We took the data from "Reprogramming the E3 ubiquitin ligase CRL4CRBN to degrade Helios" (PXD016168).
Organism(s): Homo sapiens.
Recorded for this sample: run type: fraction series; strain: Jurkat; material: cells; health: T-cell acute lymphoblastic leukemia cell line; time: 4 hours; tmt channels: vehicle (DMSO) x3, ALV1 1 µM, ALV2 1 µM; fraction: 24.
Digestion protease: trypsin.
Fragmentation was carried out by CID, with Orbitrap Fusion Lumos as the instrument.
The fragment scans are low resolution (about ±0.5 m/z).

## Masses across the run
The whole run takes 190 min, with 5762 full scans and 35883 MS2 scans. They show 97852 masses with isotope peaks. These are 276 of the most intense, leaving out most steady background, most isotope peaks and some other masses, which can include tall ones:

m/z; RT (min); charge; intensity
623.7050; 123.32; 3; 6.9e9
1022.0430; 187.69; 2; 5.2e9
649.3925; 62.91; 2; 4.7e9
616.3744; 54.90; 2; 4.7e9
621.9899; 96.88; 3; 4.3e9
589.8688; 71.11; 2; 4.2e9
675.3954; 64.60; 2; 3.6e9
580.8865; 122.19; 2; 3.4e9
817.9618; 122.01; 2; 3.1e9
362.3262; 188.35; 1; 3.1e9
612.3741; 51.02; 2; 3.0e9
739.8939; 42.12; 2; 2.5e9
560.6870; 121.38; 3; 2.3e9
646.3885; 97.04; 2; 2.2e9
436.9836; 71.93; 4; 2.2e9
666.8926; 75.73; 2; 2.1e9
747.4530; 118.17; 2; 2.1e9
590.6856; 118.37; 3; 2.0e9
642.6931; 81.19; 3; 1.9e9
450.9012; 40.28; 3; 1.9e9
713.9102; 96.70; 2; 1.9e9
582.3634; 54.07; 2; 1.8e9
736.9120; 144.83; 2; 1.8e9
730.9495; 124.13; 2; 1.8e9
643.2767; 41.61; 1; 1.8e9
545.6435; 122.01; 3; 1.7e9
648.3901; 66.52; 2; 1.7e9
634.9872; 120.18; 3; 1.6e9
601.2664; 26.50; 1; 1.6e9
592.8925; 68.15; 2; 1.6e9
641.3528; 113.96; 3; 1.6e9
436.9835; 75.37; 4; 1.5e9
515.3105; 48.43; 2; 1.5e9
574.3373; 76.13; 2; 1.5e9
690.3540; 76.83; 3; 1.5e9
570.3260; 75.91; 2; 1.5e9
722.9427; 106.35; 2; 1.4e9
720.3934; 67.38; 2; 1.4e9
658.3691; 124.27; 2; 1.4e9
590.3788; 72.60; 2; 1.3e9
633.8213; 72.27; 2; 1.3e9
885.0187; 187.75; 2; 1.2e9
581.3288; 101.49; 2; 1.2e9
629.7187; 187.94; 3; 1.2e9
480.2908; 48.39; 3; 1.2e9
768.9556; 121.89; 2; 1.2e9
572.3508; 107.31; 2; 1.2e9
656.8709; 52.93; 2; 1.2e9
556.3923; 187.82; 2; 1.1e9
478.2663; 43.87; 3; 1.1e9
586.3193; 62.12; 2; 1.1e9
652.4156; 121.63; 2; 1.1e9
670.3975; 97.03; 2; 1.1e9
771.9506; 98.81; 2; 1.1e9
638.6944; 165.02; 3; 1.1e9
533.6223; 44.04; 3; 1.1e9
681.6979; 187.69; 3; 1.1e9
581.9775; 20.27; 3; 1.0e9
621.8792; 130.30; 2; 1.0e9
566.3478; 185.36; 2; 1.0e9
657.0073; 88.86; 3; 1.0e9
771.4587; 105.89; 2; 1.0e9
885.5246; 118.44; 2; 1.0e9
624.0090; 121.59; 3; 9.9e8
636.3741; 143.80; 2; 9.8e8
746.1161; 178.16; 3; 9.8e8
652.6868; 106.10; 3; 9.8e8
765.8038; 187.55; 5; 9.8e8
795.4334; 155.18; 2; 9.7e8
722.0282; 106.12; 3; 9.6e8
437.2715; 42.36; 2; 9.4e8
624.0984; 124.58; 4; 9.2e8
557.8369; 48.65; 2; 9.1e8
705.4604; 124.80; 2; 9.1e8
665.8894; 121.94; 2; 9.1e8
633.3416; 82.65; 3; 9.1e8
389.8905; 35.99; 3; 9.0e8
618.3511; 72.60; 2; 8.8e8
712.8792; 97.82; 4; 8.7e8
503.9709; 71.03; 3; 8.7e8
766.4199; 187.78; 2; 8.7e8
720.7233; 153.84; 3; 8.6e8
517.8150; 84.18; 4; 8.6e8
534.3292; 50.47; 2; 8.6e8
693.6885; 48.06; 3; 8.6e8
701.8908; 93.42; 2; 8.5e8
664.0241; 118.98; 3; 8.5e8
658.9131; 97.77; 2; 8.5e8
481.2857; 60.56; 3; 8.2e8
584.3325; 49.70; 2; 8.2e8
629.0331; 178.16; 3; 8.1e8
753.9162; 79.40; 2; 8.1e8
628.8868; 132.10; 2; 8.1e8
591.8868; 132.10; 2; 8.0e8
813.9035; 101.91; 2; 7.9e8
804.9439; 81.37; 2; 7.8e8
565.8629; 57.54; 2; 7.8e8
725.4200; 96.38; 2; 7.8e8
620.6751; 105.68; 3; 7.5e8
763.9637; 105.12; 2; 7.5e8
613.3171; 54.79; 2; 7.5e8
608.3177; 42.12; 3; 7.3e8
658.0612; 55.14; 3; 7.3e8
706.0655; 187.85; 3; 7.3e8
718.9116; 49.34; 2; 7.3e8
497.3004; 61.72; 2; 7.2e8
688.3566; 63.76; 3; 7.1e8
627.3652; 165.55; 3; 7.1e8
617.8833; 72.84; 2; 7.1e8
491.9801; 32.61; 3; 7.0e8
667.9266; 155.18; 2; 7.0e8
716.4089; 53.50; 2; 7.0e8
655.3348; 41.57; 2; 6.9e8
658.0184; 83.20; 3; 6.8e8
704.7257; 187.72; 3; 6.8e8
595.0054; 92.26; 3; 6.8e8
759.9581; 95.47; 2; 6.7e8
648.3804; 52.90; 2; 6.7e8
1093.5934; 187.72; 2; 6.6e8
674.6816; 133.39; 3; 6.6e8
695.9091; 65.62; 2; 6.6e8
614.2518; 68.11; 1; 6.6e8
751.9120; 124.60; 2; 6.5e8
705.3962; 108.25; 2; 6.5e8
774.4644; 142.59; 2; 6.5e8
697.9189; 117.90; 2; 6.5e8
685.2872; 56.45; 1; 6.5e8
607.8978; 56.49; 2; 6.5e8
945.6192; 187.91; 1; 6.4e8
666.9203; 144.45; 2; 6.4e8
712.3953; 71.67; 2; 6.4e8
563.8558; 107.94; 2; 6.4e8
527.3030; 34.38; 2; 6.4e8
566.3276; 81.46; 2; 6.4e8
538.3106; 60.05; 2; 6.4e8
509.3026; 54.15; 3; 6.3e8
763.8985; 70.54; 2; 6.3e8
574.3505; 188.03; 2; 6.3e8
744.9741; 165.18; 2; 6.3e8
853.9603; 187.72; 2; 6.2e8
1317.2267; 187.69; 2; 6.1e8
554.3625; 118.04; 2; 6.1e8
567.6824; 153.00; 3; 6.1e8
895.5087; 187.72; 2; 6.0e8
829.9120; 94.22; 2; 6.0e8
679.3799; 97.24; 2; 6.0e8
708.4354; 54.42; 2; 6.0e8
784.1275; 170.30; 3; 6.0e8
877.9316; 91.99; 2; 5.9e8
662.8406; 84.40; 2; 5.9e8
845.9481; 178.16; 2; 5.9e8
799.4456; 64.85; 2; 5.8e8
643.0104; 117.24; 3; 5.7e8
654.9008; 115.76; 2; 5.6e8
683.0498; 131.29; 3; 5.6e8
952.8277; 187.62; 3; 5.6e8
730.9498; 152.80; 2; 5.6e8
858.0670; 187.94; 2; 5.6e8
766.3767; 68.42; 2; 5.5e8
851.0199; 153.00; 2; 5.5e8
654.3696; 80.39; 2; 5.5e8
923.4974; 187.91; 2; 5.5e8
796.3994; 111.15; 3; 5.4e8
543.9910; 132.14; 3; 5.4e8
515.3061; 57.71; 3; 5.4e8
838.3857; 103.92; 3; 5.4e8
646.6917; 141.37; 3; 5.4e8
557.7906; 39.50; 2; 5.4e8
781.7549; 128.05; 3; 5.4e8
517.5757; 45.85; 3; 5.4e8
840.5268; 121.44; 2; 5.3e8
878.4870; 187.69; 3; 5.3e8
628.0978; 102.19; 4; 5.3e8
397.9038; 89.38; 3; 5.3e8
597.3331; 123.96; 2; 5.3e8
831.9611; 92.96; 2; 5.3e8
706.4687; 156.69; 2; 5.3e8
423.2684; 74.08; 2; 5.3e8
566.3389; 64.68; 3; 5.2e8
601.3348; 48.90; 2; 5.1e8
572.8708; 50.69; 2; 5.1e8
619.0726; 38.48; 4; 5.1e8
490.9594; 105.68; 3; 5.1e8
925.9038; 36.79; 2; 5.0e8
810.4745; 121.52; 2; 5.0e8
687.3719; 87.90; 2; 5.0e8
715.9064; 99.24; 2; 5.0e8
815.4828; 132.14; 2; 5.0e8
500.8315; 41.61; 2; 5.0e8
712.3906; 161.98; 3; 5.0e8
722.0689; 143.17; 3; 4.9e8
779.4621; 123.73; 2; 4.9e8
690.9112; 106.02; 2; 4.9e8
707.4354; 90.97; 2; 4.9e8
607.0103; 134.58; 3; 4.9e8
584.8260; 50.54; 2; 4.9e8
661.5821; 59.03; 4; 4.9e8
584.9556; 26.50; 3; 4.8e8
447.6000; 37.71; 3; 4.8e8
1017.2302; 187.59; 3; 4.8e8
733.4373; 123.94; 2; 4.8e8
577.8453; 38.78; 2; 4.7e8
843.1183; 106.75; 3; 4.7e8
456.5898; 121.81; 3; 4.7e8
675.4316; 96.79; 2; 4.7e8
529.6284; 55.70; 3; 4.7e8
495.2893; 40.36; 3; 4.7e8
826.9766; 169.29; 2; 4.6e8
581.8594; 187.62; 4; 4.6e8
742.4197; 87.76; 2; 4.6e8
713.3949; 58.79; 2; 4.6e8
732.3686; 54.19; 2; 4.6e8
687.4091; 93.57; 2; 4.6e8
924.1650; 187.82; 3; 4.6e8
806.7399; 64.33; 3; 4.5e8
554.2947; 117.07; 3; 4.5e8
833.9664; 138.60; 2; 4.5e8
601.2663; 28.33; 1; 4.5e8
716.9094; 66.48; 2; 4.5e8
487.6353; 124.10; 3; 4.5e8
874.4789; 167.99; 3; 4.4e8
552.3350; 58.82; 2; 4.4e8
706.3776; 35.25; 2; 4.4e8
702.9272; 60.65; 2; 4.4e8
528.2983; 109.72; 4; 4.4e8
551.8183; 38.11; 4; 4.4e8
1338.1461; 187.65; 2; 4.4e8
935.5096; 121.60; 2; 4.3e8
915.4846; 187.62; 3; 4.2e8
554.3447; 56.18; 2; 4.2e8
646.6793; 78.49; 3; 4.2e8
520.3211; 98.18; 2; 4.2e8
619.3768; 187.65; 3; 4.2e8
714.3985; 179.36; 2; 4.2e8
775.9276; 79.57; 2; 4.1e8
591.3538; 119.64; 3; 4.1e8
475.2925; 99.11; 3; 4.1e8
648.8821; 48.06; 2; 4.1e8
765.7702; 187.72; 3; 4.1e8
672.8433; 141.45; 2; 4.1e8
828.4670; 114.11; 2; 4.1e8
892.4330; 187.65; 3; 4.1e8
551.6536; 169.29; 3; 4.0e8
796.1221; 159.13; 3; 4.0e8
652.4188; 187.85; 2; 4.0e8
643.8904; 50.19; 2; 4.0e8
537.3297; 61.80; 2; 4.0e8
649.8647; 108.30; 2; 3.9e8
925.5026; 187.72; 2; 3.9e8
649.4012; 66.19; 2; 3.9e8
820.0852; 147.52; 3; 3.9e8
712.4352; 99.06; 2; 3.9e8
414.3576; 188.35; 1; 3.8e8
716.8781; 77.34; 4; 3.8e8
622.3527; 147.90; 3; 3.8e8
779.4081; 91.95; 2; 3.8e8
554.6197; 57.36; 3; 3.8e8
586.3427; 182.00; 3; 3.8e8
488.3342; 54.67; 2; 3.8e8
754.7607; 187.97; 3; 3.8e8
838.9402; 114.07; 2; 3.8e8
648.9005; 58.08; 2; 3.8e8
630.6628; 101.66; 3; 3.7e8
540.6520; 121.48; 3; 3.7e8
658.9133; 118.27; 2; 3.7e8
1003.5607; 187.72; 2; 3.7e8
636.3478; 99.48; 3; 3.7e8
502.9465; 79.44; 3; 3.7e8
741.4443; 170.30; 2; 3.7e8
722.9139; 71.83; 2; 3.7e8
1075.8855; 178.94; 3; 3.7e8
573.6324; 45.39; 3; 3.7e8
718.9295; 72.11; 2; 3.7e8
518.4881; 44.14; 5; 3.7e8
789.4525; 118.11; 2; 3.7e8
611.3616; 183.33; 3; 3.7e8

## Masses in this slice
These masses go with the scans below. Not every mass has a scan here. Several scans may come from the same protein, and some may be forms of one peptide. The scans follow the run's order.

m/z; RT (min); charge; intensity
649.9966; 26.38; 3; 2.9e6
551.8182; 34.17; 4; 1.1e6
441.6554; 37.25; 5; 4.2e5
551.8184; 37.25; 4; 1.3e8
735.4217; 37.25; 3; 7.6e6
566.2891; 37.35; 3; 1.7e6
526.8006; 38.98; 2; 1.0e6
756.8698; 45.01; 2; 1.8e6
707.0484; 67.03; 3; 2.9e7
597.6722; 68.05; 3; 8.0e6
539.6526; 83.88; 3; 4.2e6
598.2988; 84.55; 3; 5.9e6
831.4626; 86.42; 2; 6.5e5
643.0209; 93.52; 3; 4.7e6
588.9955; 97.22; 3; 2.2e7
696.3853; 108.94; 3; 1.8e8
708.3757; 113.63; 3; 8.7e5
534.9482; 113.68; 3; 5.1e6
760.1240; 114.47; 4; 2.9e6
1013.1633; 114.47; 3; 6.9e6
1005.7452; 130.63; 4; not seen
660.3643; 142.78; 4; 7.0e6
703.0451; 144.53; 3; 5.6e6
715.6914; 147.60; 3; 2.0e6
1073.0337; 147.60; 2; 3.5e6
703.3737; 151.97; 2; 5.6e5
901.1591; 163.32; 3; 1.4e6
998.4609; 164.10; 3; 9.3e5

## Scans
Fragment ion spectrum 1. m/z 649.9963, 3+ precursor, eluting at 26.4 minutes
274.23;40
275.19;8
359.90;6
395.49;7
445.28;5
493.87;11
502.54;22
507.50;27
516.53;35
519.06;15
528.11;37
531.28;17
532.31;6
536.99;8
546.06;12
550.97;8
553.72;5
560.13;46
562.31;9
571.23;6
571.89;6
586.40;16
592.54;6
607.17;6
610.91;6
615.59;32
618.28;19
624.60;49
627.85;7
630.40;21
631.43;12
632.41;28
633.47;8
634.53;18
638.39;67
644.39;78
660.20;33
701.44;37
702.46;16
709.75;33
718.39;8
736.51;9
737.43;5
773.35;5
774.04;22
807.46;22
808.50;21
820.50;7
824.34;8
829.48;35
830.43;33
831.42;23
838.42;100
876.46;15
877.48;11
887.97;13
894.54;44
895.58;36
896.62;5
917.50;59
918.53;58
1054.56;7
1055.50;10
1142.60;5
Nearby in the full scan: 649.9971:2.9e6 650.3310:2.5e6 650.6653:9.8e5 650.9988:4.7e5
Candidates:
* [TMT6plex]-SQFGSASHSEAVQEVR [very high, 99%]
From: E3 ubiquitin-protein ligase RNF168 (RNF168, Q8IYW5)
Matched peaks: 274.23: y2, 445.28: b2, 507.50: b8-H2O++, 516.53: b8++, 528.11: y9++, 531.28: y4, 532.31: y4 13C, 550.97: b9-H2O++, 560.13: b9++, 562.31: y10-H2O++, 571.23: y10++, 624.60: b10++, 630.40: y5, 632.41: b4-NH3, 633.47: b4-NH3 13C, 644.39: precursor-H2O+++, 660.20: b11++, 701.44: y6, 702.46: y6 13C, 709.75: b12++, 718.39: b5-H2O, 736.51: b5, 737.43: b5 13C, 773.35: b13++, 807.46: b6, 830.43: y7, 876.46: b7-H2O, 894.54: b7, 917.50: y8, 1054.56: y9

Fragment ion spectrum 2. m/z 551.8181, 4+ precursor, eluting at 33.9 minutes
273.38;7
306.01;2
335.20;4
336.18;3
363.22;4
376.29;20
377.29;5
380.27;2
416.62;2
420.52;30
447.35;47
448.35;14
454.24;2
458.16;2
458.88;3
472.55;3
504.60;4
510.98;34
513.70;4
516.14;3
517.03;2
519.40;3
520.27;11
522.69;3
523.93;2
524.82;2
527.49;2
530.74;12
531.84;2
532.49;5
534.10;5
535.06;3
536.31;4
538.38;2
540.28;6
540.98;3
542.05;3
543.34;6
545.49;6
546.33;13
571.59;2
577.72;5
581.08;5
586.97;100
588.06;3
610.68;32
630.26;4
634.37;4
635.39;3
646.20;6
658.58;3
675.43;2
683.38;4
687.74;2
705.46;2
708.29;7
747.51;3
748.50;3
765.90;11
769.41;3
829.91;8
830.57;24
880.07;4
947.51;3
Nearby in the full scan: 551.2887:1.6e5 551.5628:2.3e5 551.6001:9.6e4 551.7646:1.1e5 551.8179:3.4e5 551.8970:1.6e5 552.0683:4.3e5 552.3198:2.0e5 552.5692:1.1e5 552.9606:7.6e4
Candidates:
* [TMT6plex]-RK[TMT6plex]GDEVDGVDEVAK[TMT6plex] [very high, 98%]
From: Poly [ADP-ribose] polymerase 1 (PARP1, P09874)
Matched peaks: 376.29: y1, 377.29: y1 13C, 420.52: b7+++, 447.35: y2, 448.35: y2 13C, 510.98: b10+++, 546.33: y3, 586.97: b12+++, 610.68: b13+++, 675.43: y4, 765.90: b10++, 829.91: b11++

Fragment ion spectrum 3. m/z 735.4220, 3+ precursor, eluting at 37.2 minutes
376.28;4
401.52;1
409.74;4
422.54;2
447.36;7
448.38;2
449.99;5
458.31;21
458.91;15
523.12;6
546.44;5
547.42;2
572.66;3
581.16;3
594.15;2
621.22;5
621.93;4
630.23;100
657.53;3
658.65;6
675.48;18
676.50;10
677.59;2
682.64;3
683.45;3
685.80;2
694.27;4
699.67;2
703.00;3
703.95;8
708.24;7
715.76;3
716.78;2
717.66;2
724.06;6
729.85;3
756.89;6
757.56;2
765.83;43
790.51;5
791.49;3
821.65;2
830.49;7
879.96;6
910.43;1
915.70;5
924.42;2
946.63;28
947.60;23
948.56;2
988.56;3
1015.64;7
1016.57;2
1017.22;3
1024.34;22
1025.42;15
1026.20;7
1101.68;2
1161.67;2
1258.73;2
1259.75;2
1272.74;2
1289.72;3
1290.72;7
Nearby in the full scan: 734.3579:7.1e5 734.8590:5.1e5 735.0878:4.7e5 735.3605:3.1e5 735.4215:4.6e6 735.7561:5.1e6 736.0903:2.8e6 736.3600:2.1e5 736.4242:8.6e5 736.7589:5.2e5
The same neutral mass as scan 2, at another charge, but 3 min later. Shared peaks include that scan's b10++, y1, y2, y3 and y4.
Candidates:
* [TMT6plex]-RK[TMT6plex]GDEVDGVDEVAK[TMT6plex] [very high, 99%]
From: Poly [ADP-ribose] polymerase 1 (PARP1, P09874)
Matched peaks: 376.28: y1, 447.36: y2, 448.38: y2 13C, 458.31: b4++, 546.44: y3, 547.42: y3 13C, 630.23: b7++, 657.53: y4-H2O, 675.48: y4, 676.50: y4 13C, 703.00: y11++, 708.24: b9++, 765.83: b10++, 790.51: y5, 791.49: y5 13C, 915.70: b4, 946.63: y7, 1258.73: b7, 1289.72: y10

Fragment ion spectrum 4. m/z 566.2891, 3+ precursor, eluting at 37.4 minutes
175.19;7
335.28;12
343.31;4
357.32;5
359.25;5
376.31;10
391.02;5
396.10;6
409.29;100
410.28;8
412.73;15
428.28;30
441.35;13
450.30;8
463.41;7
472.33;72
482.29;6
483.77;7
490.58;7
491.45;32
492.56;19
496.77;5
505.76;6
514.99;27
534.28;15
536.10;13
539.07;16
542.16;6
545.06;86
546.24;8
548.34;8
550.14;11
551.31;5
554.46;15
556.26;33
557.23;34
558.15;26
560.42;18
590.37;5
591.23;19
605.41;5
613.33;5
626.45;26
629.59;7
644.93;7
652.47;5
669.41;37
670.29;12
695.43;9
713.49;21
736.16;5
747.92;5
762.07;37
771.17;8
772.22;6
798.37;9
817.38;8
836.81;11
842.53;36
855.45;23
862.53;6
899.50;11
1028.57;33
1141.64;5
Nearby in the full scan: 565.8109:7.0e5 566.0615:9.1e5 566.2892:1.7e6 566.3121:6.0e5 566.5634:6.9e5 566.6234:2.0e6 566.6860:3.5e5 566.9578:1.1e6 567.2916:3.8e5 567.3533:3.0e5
Candidates:
* [TMT6plex]-EIPGSEGELM[Oxidation]PHR [very high, 99%]
From: Histone-lysine N-methyltransferase, H3 lysine-36 specific (NSD1, Q96L73)
Matched peaks: 175.19: y1, 335.28: y5++, 359.25: b1, 409.29: y3, 410.28: y3 13C, 412.73: b6-H2O++, 428.28: y7++, 450.30: b7++, 472.33: b2, 483.77: y8-H2O++, 505.76: b8-H2O++, 514.99: b8++, 556.26: y4, 560.42: precursor-H2O+++, 613.33: y11++, 626.45: b4, 644.93: b10++, 652.47: y5-NH3, 669.41: y5, 670.29: y5 13C, 695.43: b5-H2O, 713.49: b5, 762.07: b12++, 798.37: y6, 842.53: b6, 855.45: y7, 899.50: b7, 1028.57: b8, 1141.64: b9

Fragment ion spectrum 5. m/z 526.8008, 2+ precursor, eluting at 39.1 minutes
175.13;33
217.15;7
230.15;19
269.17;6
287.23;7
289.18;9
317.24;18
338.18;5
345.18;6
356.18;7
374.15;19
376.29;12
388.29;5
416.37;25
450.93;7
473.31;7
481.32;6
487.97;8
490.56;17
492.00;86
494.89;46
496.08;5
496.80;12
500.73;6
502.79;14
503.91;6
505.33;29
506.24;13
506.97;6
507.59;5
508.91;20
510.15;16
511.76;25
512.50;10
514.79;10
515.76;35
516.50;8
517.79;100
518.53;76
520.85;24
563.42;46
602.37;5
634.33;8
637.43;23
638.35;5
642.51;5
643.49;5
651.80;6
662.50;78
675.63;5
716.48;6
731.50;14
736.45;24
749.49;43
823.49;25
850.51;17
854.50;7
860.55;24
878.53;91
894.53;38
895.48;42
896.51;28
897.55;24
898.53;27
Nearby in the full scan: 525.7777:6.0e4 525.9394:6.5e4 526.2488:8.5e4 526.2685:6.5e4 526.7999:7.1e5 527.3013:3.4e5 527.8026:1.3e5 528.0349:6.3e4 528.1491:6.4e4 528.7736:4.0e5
Candidates:
* [TMT6plex]-SVFVSER [very high, 99%]
From: DNA replication factor Cdt1 (CDT1, Q9H211)
Matched peaks: 175.13: y1, 287.23: y2-NH3, 289.18: a1, 317.24: b1, 374.15: y3-NH3, 388.29: a2, 416.37: b2, 473.31: y4-NH3, 517.79: precursor-H2O++, 563.42: b3, 637.43: y5, 638.35: y5 13C, 662.50: b4, 731.50: b5-H2O, 736.45: y6, 749.49: b5, 850.51: a6, 860.55: b6-H2O, 878.53: b6

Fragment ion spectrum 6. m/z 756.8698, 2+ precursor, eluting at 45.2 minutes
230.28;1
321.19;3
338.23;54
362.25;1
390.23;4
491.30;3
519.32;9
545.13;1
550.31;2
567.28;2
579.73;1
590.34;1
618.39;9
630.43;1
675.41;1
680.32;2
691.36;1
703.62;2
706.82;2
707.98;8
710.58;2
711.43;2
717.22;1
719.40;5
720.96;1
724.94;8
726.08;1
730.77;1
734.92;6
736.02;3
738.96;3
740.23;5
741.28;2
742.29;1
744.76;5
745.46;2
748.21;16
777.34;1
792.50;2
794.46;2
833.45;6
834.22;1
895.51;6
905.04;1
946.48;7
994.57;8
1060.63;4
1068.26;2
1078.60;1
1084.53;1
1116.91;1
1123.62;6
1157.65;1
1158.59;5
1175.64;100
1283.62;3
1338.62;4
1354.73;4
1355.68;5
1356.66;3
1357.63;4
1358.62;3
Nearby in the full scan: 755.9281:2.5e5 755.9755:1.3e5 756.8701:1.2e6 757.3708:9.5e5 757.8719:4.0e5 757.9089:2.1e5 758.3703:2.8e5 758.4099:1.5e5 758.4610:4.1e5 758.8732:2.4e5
Candidates:
* [TMT6plex]-C[Carbamidomethyl]EVTNLNDYR [very high, 99%]
From: Acidic leucine-rich nuclear phosphoprotein 32 family member A (ANP32A, P39687) (or a close relative)
Matched peaks: 321.19: y2-NH3, 338.23: y2, 390.23: b1, 491.30: a2, 519.32: b2, 567.28: y4, 618.39: b3, 680.32: y5, 719.40: b4, 748.21: precursor-H2O++, 794.46: y6, 833.45: b5, 895.51: y7, 946.48: b6, 994.57: y8, 1060.63: b7, 1123.62: y9, 1157.65: b8-H2O, 1158.59: b8-NH3, 1175.64: b8, 1338.62: b9

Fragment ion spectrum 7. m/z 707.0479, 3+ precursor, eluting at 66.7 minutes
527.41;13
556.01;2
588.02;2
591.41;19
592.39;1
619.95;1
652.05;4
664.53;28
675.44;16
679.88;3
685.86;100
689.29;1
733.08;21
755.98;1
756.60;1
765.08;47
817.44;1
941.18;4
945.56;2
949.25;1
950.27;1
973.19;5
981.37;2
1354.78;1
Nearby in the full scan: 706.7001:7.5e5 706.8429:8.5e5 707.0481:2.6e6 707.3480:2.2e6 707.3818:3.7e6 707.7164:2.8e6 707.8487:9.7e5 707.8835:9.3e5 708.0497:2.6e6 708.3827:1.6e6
Candidates:
* [TMT6plex]-M[Oxidation]VDPEK[TMT6plex]PQLGM[Oxidation]IDR [high, 90%]
From: Poly [ADP-ribose] polymerase 1 (PARP1, P09874)
Matched peaks: 588.02: b6++, 591.41: b3, 592.39: b3 13C, 652.05: y9++, 765.08: y11++, 817.44: b5, 945.56: y8, 973.19: b13++

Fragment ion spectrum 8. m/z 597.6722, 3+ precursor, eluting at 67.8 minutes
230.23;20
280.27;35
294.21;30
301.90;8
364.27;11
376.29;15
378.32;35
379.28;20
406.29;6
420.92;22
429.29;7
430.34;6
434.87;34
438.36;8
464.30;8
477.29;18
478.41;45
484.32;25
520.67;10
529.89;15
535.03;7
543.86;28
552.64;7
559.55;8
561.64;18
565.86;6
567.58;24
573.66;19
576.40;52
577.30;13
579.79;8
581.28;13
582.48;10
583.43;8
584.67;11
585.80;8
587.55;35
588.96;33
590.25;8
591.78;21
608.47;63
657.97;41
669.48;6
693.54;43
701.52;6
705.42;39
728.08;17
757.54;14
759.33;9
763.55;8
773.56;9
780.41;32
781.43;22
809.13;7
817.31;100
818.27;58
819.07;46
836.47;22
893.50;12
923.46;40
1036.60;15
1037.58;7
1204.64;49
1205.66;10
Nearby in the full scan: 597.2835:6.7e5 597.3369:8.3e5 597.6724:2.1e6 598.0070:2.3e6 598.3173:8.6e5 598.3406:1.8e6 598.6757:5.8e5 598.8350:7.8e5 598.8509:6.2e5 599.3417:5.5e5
Candidates:
* [TMT6plex]-K[TMT6plex]PALSMEVAC[Carbamidomethyl]AR [very high, 99%]
From: DNA replication factor Cdt1 (CDT1, Q9H211)
Matched peaks: 294.21: b1++, 378.32: b3++, 406.29: y3, 434.87: b4++, 477.29: y4, 478.41: b5++, 535.03: b6-H2O++, 543.86: b6++, 559.55: a1, 576.40: y5, 577.30: y5 13C, 587.55: b1, 591.78: precursor-H2O+++, 608.47: b7++, 657.97: b8++, 693.54: b9++, 705.42: y6, 773.56: b10++, 809.13: b11++, 836.47: y7, 923.46: y8, 1036.60: y9, 1037.58: y9 13C, 1204.64: y11, 1205.66: y11 13C

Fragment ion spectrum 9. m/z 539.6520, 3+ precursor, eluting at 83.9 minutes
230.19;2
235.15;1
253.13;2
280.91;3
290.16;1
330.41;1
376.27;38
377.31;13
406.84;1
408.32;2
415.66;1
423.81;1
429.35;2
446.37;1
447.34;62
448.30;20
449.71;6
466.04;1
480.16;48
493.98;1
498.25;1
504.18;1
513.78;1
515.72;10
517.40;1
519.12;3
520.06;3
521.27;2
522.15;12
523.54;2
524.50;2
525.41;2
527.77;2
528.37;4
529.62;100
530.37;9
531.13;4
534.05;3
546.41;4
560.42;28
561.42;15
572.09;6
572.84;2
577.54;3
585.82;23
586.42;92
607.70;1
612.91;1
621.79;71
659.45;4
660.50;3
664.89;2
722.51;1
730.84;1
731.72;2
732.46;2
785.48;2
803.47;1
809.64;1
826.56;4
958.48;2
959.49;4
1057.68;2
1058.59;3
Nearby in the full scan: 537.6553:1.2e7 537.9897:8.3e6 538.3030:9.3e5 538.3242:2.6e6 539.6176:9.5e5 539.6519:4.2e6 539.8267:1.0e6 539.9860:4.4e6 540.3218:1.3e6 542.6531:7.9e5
Candidates:
* [TMT6plex]-HVFSEEVLAK[TMT6plex] [very high, 99%]
From: Pentatricopeptide repeat-containing protein 2, mitochondrial (PTCD2, Q8WV60)
Matched peaks: 280.91: y3++, 376.27: y1, 377.31: y1 13C, 447.34: y2, 480.16: b6++, 529.62: b7++, 560.42: y3, 585.82: b8++, 621.79: b9++, 659.45: y4, 958.48: b6

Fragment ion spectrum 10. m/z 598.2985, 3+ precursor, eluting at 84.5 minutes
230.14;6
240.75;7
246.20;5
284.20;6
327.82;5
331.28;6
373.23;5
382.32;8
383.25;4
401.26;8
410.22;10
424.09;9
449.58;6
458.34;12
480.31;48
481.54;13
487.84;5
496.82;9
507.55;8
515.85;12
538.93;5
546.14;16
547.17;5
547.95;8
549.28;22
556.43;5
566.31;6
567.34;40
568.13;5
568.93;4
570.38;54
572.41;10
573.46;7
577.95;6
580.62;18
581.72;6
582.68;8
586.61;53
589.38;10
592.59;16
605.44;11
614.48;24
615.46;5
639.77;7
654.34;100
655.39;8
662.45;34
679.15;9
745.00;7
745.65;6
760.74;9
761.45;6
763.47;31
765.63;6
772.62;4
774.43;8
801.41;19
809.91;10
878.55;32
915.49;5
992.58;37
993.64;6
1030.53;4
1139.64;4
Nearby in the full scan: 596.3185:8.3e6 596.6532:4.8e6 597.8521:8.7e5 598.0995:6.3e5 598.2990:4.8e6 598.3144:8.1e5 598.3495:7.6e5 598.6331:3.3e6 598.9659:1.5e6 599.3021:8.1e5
Candidates:
* [TMT6plex]-FGDLTDNFSSPHAR [very high, 99%]
From: Double-stranded RNA-specific editase 1 (ADARB1, P78563)
Matched peaks: 240.75: y4++, 246.20: y2, 284.20: y5++, 327.82: y6++, 401.26: y7++, 458.34: y8++, 480.31: y4, 487.84: b7-H2O++, 496.82: b7++, 515.85: y9++, 549.28: b3, 566.31: y10++, 567.34: y5, 570.38: b8++, 592.59: precursor-H2O+++, 654.34: y6, 655.39: y6 13C, 662.45: b4, 763.47: b5, 774.43: b12++, 801.41: y7, 809.91: b13++, 878.55: b6, 915.49: y8, 992.58: b7, 993.64: b7 13C, 1030.53: y9, 1139.64: b8

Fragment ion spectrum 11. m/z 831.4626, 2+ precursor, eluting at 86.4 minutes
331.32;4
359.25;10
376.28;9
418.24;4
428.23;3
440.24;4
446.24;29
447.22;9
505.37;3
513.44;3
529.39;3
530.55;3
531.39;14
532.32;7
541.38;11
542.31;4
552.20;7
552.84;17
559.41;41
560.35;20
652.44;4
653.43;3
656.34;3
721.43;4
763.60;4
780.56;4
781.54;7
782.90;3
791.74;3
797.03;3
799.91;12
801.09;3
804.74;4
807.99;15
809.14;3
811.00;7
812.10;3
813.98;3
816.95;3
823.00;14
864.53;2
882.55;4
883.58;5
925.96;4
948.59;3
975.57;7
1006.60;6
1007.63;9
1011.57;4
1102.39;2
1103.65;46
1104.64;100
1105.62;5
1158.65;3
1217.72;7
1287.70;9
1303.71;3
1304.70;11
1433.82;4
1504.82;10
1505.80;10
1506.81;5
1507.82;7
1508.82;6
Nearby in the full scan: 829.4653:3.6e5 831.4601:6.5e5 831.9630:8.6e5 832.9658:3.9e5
Candidates:
* [TMT6plex]-ESLPPEQFEK[TMT6plex] [very high, 99%]
From: Peroxisomal biogenesis factor 19 (PEX19, P40855)
Matched peaks: 331.32: a1, 359.25: b1, 376.28: y1, 418.24: a2, 428.23: b2-H2O, 446.24: b2, 447.22: b2 13C, 505.37: y2, 531.39: a3, 541.38: b3-H2O, 559.41: b3, 560.35: b3 13C, 652.44: y3, 656.34: b4, 780.56: y4, 864.53: b6-H2O, 882.55: b6, 1006.60: y6, 1103.65: y7, 1303.71: y9

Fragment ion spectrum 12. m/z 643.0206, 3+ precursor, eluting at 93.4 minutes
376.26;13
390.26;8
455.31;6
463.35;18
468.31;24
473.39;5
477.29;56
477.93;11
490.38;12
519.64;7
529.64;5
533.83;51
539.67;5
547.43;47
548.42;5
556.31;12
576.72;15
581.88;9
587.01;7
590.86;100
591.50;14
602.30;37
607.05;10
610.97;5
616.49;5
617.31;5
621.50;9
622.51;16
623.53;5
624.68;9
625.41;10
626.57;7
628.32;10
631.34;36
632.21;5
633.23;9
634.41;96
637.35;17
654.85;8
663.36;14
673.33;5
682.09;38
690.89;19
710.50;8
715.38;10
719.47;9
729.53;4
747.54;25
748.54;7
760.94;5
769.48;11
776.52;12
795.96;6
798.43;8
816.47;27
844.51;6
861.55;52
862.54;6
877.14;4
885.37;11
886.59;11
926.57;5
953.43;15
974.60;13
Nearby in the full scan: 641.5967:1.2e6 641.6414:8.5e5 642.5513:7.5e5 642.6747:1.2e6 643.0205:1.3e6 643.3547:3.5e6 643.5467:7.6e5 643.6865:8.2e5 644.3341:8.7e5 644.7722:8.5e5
Candidates:
* [TMT6plex]-C[Carbamidomethyl]PN[Deamidated]LTHLNLSGNK[TMT6plex] [very high, 98%]
From: Acidic leucine-rich nuclear phosphoprotein 32 family member A (ANP32A, P39687)
Matched peaks: 376.26: y1, 390.26: b1, 468.31: b6-H2O++, 473.39: y2-NH3, 477.29: b6++, 490.38: y2, 533.83: b7++, 547.43: y3, 548.42: y3 13C, 556.31: y8++, 581.88: b8-H2O++, 590.86: b8++, 602.30: b3, 607.05: y9++, 616.49: y4-H2O, 634.41: y4, 637.35: precursor-H2O+++, 663.36: y10++, 682.09: b10-H2O++, 690.89: b10++, 710.50: b11-H2O++, 715.38: b4, 719.47: b11++, 729.53: y5-H2O, 747.54: y5, 748.54: y5 13C, 769.48: y12++, 776.52: b12++, 798.43: b5-H2O, 816.47: b5, 844.51: y6-NH3, 861.55: y6, 862.54: y6 13C, 953.43: b6, 974.60: y7

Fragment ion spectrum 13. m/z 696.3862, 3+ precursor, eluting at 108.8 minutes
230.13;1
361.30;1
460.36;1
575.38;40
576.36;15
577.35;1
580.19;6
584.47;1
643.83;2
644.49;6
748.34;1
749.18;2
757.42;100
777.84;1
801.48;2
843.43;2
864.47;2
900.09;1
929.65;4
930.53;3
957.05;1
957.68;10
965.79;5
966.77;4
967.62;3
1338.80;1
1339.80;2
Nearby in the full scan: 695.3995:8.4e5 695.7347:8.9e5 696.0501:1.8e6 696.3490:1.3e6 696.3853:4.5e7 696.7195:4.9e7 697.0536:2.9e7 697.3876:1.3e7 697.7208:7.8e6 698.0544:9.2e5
Candidates:
* [TMT6plex]-MVDPEK[TMT6plex]PQLGMIDR [very high, 99%]
From: Poly [ADP-ribose] polymerase 1 (PARP1, P09874)
Matched peaks: 361.30: b1, 460.36: b2, 575.38: b3, 576.36: b3 13C, 580.19: b6++, 749.18: b9++, 757.42: y11++, 801.48: b5, 929.65: y8, 930.53: y8 13C

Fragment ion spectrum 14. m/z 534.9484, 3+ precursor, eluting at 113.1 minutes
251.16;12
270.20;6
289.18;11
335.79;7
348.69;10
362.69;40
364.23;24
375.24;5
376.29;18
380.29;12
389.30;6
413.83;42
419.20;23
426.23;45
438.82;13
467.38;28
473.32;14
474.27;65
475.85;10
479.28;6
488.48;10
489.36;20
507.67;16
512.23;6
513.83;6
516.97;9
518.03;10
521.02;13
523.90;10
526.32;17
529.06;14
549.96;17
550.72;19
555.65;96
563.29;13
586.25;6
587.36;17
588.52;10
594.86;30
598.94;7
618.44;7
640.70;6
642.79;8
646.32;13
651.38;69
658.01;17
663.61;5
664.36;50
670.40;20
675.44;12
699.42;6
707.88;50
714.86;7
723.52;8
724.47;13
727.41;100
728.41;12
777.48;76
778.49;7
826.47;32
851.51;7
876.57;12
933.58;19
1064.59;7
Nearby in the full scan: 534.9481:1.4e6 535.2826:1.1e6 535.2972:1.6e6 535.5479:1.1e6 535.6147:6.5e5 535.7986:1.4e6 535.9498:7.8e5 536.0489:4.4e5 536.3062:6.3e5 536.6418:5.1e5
Candidates:
* [TMT6plex]-SMDTIVGMLHNR [very high, 99%]
From: DNA replication factor Cdt1 (CDT1, Q9H211)
Matched peaks: 270.20: y4++, 289.18: y2, 335.79: y5++, 364.23: y6++, 389.30: b5++, 413.83: y7++, 426.23: y3, 438.82: b6++, 467.38: b7++, 521.02: y9++, 523.90: b8-H2O++, 529.06: precursor-H2O+++, 563.29: b3, 646.32: b4-H2O, 658.01: b10++, 664.36: b4, 670.40: y5, 714.86: b11++, 727.41: y6, 728.41: y6 13C, 777.48: b5, 778.49: b5 13C, 826.47: y7, 876.57: b6, 933.58: b7, 1064.59: b8

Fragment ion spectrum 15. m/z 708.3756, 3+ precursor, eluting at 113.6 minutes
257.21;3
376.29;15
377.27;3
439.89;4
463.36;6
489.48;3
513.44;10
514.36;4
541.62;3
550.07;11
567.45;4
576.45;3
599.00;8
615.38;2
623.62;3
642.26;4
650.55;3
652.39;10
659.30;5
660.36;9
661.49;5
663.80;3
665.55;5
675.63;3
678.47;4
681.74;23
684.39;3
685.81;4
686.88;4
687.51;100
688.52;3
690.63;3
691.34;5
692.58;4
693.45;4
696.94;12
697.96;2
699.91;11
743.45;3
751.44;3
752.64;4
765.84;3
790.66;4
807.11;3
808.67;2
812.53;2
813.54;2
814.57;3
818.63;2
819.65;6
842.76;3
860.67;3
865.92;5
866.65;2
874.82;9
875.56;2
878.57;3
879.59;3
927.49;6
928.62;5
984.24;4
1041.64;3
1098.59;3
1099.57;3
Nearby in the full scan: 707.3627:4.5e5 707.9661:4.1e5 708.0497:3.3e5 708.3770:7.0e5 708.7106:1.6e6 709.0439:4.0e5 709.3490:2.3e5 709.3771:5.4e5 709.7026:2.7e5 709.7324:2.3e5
Candidates:
* [TMT6plex]-LGQNGLDNGFAM[Oxidation]FHK[TMT6plex] [very high, 99%]
From: Peroxisomal acyl-coenzyme A oxidase 3 (ACOX3, O15254)
Matched peaks: 376.29: y1, 377.27: y1 13C, 513.44: y2 or y6++, 550.07: b9++, 599.00: y8++, 660.36: y3, 661.49: y3 13C, 812.53: b6, 874.82: b14++, 878.57: y5, 927.49: b7, 1041.64: b8, 1098.59: b9

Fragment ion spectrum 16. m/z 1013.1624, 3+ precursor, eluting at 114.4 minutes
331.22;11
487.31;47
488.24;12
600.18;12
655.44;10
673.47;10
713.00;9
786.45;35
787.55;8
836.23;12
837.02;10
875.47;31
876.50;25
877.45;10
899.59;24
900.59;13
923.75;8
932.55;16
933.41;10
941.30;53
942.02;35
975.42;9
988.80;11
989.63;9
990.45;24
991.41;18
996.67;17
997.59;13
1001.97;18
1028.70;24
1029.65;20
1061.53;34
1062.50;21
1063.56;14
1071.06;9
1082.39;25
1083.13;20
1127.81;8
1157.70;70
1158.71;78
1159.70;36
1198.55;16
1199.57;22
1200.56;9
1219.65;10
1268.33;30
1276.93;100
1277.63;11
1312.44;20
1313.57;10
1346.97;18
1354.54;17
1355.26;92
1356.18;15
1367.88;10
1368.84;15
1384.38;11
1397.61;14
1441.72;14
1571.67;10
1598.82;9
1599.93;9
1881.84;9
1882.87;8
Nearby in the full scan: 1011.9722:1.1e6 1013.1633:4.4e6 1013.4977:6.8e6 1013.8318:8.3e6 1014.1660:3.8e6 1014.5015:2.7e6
Candidates:
* [TMT6plex]-TPSASILEEPLTEQNHADC[Carbamidomethyl]LDSAGPR [very high, 99%]
From: Histone-lysine N-methyltransferase, H3 lysine-36 specific (NSD1, Q96L73)
Matched peaks: 331.22: b1, 487.31: y5, 488.24: y5 13C, 655.44: b5-H2O, 673.47: b5, 786.45: b6, 787.55: b6 13C, 875.47: y8, 899.59: b7, 900.59: b7 13C, 941.30: y17++, 990.45: y9, 991.41: y9 13C, 996.67: y18-H2O++, 1028.70: b8, 1029.65: b8 13C, 1061.53: y10, 1062.50: y10 13C, 1082.39: b18++, 1157.70: b9, 1198.55: y11, 1355.26: b23++, 1367.88: b11

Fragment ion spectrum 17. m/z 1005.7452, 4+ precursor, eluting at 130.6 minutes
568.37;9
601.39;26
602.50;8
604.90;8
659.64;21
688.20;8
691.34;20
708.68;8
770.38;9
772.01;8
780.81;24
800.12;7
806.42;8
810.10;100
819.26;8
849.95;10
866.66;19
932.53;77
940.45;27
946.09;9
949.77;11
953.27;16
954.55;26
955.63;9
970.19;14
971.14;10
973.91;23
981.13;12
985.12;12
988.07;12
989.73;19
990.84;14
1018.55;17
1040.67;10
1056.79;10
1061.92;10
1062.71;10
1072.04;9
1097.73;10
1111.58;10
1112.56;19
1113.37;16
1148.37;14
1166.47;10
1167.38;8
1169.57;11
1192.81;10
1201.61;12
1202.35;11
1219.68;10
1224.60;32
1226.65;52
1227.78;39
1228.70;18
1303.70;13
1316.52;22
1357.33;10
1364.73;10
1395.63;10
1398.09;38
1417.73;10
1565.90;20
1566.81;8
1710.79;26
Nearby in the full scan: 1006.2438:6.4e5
Candidates:
* [TMT6plex]-PQLSGGGGGGGGDPELC[Carbamidomethyl]ATDEM[Oxidation]IPFK[TMT6plex]DEGDPQK[TMT6plex] [high, 90%]
From: Lymphoid enhancer-binding factor 1 (LEF1, Q9UJU2)
Matched peaks: 568.37: b3, 601.39: y3, 602.50: y3 13C, 688.20: y8++, 810.10: y10++, 819.26: y17+++, 932.53: y20+++, 949.77: b19++, 989.73: y22+++, 1111.58: b12, 1112.56: y15++, 1148.37: y16++, 1192.81: b23-H2O++, 1201.61: b23++, 1226.65: b13, 1227.78: b13 13C, 1398.09: y20++, 1565.90: b16, 1566.81: b16 13C, 1710.79: b30++

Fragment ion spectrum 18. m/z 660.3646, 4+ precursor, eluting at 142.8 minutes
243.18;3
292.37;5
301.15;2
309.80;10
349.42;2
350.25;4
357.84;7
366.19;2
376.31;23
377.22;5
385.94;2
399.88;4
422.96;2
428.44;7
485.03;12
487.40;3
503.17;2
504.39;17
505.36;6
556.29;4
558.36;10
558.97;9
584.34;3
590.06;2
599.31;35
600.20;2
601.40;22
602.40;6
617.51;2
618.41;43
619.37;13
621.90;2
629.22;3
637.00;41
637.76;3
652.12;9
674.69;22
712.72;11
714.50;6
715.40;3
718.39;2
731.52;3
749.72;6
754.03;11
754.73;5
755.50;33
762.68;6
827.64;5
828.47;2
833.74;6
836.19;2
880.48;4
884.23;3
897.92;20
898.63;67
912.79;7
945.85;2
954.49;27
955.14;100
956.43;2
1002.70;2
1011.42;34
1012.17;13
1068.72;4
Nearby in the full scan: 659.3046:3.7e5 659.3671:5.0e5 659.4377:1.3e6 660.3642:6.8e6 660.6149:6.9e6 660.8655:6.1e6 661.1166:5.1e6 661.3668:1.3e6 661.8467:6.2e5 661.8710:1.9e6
Candidates:
* [TMT6plex]-HGFQVGLFPGHC[Carbamidomethyl]VELINQK[TMT6plex] [very high, 99%]
From: Rho GTPase-activating protein 32 (ARHGAP32, A7KAX9)
Matched peaks: 309.80: y3++, 350.25: b4++, 376.31: y1, 377.22: y1 13C, 399.88: b5++, 422.96: y5++, 428.44: b6++, 485.03: b7++, 504.39: y2, 505.36: y2 13C, 558.36: b8++, 599.31: b14+++, 601.40: y3-NH3, 602.40: y3-NH3 13C, 618.41: y3, 619.37: y3 13C, 637.00: b15+++, 674.69: b16+++, 712.72: b17+++, 731.52: y4, 755.50: b18+++, 762.68: y11++, 833.74: b13++, 897.92: b14++, 954.49: b15++, 1011.42: b16++

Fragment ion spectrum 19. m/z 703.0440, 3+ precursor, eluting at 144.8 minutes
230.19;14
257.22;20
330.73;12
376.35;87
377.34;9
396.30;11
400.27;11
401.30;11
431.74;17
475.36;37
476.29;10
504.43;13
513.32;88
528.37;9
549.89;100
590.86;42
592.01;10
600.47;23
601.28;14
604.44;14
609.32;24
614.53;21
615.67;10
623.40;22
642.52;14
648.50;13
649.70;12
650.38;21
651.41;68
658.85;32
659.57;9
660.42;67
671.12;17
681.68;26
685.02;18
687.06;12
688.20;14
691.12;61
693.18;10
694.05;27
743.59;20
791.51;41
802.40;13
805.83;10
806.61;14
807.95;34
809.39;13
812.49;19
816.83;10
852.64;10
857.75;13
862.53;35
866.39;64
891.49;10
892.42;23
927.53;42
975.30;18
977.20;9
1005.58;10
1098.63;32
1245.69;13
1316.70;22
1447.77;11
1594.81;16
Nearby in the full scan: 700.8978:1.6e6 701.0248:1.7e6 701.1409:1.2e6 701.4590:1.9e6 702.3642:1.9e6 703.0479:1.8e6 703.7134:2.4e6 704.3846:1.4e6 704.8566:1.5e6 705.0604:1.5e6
Against scan 15, the neutral mass is about 15.99 Da lighter. Shared peaks include scan 15's b6, b7, b9, b9++, y1 and y3. Shifted by that mass, divided by the ion's charge: scan 15's b14++ to 866.39, y5 to 862.53, y8++ to 590.86.
Candidates:
* [TMT6plex]-LGQNGLDNGFAMFHK[TMT6plex] [very high, 99%]
From: Peroxisomal acyl-coenzyme A oxidase 3 (ACOX3, O15254)
Matched peaks: 257.22: y2++, 330.73: y3++, 376.35: y1, 377.34: y1 13C, 396.30: y4++, 400.27: b2, 431.74: y5++, 513.32: y2, 528.37: b3, 549.89: b9++, 590.86: y8++, 614.53: b10-H2O++, 623.40: b10++, 642.52: b4 or y3-H2O, 648.50: y9++, 658.85: b11++, 660.42: y3, 791.51: y4, 812.49: b6, 862.53: y5, 866.39: b14++, 927.53: b7, 1098.63: b9, 1245.69: b10, 1316.70: b11, 1447.77: b12, 1594.81: b13

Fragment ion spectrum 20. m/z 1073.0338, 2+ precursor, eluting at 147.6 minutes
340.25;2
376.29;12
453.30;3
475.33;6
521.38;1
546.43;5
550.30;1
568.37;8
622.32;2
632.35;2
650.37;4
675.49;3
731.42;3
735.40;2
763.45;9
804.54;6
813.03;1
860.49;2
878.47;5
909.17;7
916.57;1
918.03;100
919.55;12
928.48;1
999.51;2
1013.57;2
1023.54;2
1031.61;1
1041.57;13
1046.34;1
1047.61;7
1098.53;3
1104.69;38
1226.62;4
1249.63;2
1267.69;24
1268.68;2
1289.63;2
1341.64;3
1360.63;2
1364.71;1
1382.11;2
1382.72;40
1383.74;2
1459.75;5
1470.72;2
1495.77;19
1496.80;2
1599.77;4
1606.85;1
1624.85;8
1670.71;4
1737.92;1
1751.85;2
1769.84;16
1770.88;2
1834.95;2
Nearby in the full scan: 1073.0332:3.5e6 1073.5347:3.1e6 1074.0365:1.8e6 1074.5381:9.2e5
Candidates:
* FYPLEIDYGQDEEAVK[TMT6plex] [very high, 99%]
From: Poly [ADP-ribose] polymerase 1 (PARP1, P09874)
Matched peaks: 376.29: y1, 475.33: y2, 546.43: y3, 632.35: b5-H2O, 650.37: b5, 675.49: y4, 735.40: a6, 763.45: b6, 804.54: y5, 860.49: b7-H2O, 878.47: b7, 909.17: y14-H2O++, 918.03: y14++, 919.55: y6, 1023.54: b8-H2O, 1041.57: b8, 1047.61: y7, 1098.53: b9, 1104.69: y8, 1226.62: b10, 1249.63: y9-H2O, 1267.69: y9, 1268.68: y9 13C, 1341.64: b11, 1364.71: y10-H2O, 1382.72: y10, 1383.74: y10 13C, 1470.72: b12, 1495.77: y11, 1496.80: y11 13C, 1599.77: b13, 1606.85: y12-H2O, 1624.85: y12, 1670.71: b14, 1751.85: b15-H2O, 1769.84: b15, 1770.88: b15 13C, 1834.95: y14

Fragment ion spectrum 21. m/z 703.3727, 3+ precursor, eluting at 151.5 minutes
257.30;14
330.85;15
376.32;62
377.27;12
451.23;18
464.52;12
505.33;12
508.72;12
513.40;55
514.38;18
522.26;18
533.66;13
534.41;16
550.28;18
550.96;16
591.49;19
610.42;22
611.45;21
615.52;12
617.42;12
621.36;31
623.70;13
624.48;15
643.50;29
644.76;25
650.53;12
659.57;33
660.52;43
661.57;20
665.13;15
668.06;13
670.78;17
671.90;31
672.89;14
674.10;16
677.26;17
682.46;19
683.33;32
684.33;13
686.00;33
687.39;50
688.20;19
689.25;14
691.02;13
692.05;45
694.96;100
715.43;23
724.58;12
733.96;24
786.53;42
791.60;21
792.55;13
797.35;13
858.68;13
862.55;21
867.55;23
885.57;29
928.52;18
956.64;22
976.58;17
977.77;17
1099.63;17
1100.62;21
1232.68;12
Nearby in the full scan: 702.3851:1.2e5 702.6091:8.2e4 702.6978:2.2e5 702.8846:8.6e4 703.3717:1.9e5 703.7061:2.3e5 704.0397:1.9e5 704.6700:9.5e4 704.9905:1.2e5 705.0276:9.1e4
Against scan 19, this peptide measures about 0.99 Da heavier. The peaks in common include scan 19's b9++, y1, y2, y2++, y3, y3++, y4 and y5.
Candidates:
* [TMT6plex]-LGQNGLDN[Deamidated]GFAMFHK[TMT6plex] [low, 50%]
* [TMT6plex]-LGQN[Deamidated]GLDNGFAMFHK[TMT6plex] [low, 40%]
These differ only in where the modification sits.
From: Peroxisomal acyl-coenzyme A oxidase 3 (ACOX3, O15254)
Matched peaks, assuming the first: 257.30: y2++, 330.85: y3++, 376.32: y1, 377.27: y1 13C, 464.52: b7++, 505.33: y6++, 513.40: y2, 514.38: y2 13C, 550.28: b9++, 591.49: y8++, 650.53: b11-H2O++, 659.57: b11++, 660.52: y3, 661.57: y3 13C, 682.46: b5-NH3, 733.96: y11++, 791.60: y4, 792.55: y4 13C, 862.55: y5, 1099.63: b9

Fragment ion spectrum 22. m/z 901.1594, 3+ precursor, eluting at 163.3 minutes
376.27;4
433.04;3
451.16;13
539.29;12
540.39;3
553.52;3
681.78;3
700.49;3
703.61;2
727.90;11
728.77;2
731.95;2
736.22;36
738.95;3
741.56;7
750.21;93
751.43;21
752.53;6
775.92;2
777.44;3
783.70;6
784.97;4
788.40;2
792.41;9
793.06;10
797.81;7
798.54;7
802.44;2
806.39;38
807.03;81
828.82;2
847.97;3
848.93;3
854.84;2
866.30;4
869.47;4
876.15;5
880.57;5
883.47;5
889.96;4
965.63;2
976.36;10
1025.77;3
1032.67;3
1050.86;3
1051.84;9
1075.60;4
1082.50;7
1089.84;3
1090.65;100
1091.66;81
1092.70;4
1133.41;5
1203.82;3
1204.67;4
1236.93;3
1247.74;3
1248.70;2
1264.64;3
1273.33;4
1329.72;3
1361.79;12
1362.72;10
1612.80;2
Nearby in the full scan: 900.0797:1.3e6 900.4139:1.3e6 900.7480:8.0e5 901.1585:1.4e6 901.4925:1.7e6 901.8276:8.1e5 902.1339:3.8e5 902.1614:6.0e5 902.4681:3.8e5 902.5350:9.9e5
Candidates:
* [TMT6plex]-PLLFSSASSQNHIPIEPDYK[TMT6plex] [very high, 99%]
From: Histone-lysine N-methyltransferase, H3 lysine-36 specific (NSD1, Q96L73)
Matched peaks: 376.27: y1, 539.29: y2, 540.39: y2 13C, 553.52: b3, 700.49: b4, 727.90: y10++, 750.21: b12++, 751.43: y4, 752.53: y4 13C, 792.41: y11++ or y19+++, 806.39: b13++, 880.57: y5, 976.36: b16++, 1032.67: b8, 1090.65: y7, 1091.66: y7 13C, 1203.82: y8, 1247.74: b10, 1248.70: b10 13C, 1361.79: b11, 1362.72: b11 13C

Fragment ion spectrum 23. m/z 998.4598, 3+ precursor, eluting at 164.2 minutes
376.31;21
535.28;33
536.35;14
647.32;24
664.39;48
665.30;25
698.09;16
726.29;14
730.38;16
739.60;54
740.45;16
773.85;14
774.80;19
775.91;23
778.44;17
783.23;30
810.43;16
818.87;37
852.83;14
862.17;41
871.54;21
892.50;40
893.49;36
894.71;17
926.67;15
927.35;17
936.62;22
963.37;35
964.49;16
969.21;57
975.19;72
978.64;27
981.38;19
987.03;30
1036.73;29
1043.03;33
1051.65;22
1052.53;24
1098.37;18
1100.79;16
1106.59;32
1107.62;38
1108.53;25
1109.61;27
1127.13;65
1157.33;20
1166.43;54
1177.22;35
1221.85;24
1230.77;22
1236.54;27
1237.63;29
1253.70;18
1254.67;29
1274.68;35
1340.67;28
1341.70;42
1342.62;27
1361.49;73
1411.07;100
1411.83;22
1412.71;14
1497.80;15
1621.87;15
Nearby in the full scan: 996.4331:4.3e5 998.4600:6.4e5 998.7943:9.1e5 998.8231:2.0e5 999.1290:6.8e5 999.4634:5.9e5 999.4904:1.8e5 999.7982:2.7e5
Candidates:
* [TMT6plex]-C[Carbamidomethyl]EQSTQGSEGTTSASFDVDIENFVR [very high, 99%]
From: Homeobox protein PKNOX1 (PKNOX1, P55347)
Matched peaks: 535.28: y4, 536.35: y4 13C, 647.32: b3, 664.39: y5, 665.30: y5 13C, 739.60: b12-H2O++, 862.17: b15-H2O++, 892.50: y7, 963.37: b6, 964.49: b6 13C, 978.64: y18-H2O++, 1051.65: b18++, 1106.59: y9, 1107.62: b8, 1108.53: b8 13C, 1236.54: b9, 1253.70: y10, 1340.67: y11

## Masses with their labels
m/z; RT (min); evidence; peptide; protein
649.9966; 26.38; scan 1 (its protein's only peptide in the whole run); [TMT6plex]-SQFGSASHSEAVQEVR; RNF168 (rests on one peptide)
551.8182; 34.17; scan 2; [TMT6plex]-RK[TMT6plex]GDEVDGVDEVAK[TMT6plex]; PARP1
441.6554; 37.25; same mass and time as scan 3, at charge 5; [TMT6plex]-RK[TMT6plex]GDEVDGVDEVAK[TMT6plex]; PARP1
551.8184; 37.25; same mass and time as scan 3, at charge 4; [TMT6plex]-RK[TMT6plex]GDEVDGVDEVAK[TMT6plex]; PARP1
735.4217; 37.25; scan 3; [TMT6plex]-RK[TMT6plex]GDEVDGVDEVAK[TMT6plex]; PARP1
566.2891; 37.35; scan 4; [TMT6plex]-EIPGSEGELM[Oxidation]PHR; NSD1
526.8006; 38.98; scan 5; [TMT6plex]-SVFVSER; CDT1
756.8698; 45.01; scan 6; [TMT6plex]-C[Carbamidomethyl]EVTNLNDYR; ANP32A (or a close relative)
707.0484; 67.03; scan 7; [TMT6plex]-M[Oxidation]VDPEK[TMT6plex]PQLGM[Oxidation]IDR; PARP1
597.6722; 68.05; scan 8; [TMT6plex]-K[TMT6plex]PALSMEVAC[Carbamidomethyl]AR; CDT1
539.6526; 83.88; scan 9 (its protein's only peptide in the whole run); [TMT6plex]-HVFSEEVLAK[TMT6plex]; PTCD2 (rests on one peptide)
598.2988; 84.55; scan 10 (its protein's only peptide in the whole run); [TMT6plex]-FGDLTDNFSSPHAR; ADARB1 (rests on one peptide)
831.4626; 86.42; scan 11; [TMT6plex]-ESLPPEQFEK[TMT6plex]; PEX19
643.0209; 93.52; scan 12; [TMT6plex]-C[Carbamidomethyl]PN[Deamidated]LTHLNLSGNK[TMT6plex]; ANP32A
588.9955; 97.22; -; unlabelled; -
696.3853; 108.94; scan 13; [TMT6plex]-MVDPEK[TMT6plex]PQLGMIDR; PARP1
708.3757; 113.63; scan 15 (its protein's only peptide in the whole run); [TMT6plex]-LGQNGLDNGFAM[Oxidation]FHK[TMT6plex]; ACOX3 (rests on one peptide)
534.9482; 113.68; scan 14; [TMT6plex]-SMDTIVGMLHNR; CDT1
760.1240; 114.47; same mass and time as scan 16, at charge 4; [TMT6plex]-TPSASILEEPLTEQNHADC[Carbamidomethyl]LDSAGPR; NSD1
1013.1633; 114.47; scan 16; [TMT6plex]-TPSASILEEPLTEQNHADC[Carbamidomethyl]LDSAGPR; NSD1
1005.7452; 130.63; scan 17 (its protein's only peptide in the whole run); [TMT6plex]-PQLSGGGGGGGGDPELC[Carbamidomethyl]ATDEM[Oxidation]IPFK[TMT6plex]DEGDPQK[TMT6plex]; LEF1 (rests on one peptide)
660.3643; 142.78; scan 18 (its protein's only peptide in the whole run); [TMT6plex]-HGFQVGLFPGHC[Carbamidomethyl]VELINQK[TMT6plex]; ARHGAP32 (rests on one peptide)
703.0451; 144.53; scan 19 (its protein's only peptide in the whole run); [TMT6plex]-LGQNGLDNGFAMFHK[TMT6plex]; ACOX3 (rests on one peptide)
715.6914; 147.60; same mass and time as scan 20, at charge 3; FYPLEIDYGQDEEAVK[TMT6plex]; PARP1
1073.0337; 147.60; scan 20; FYPLEIDYGQDEEAVK[TMT6plex]; PARP1
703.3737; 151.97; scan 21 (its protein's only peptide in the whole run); [TMT6plex]-LGQNGLDN[Deamidated]GFAMFHK[TMT6plex] (site uncertain); ACOX3 (rests on one peptide)
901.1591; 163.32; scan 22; [TMT6plex]-PLLFSSASSQNHIPIEPDYK[TMT6plex]; NSD1
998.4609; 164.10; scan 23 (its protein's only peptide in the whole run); [TMT6plex]-C[Carbamidomethyl]EQSTQGSEGTTSASFDVDIENFVR; PKNOX1 (rests on one peptide)

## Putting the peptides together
- Scans 2, 3, 7, 13 and 20: 3 peptides of Poly [ADP-ribose] polymerase 1 (PARP1, P09874). These scans cover residues 143-156, 208-221 and 638-653 of its 1014 residues.
- Scans 4, 16 and 22: 3 peptides of Histone-lysine N-methyltransferase, H3 lysine-36 specific (NSD1, Q96L73). These scans cover residues 887-906, 1208-1233 and 1494-1506 of its 2696 residues.
- Scans 5, 8 and 14: 3 peptides of DNA replication factor Cdt1 (CDT1, Q9H211). These scans cover residues 199-210 and 463-481 of its 546 residues.
- Scans 6 and 12: 2 peptides of Acidic leucine-rich nuclear phosphoprotein 32 family member A (ANP32A, P39687). These scans cover residues 87-99 and 123-132 of its 249 residues. 1 of the peptides could also come from a close relative.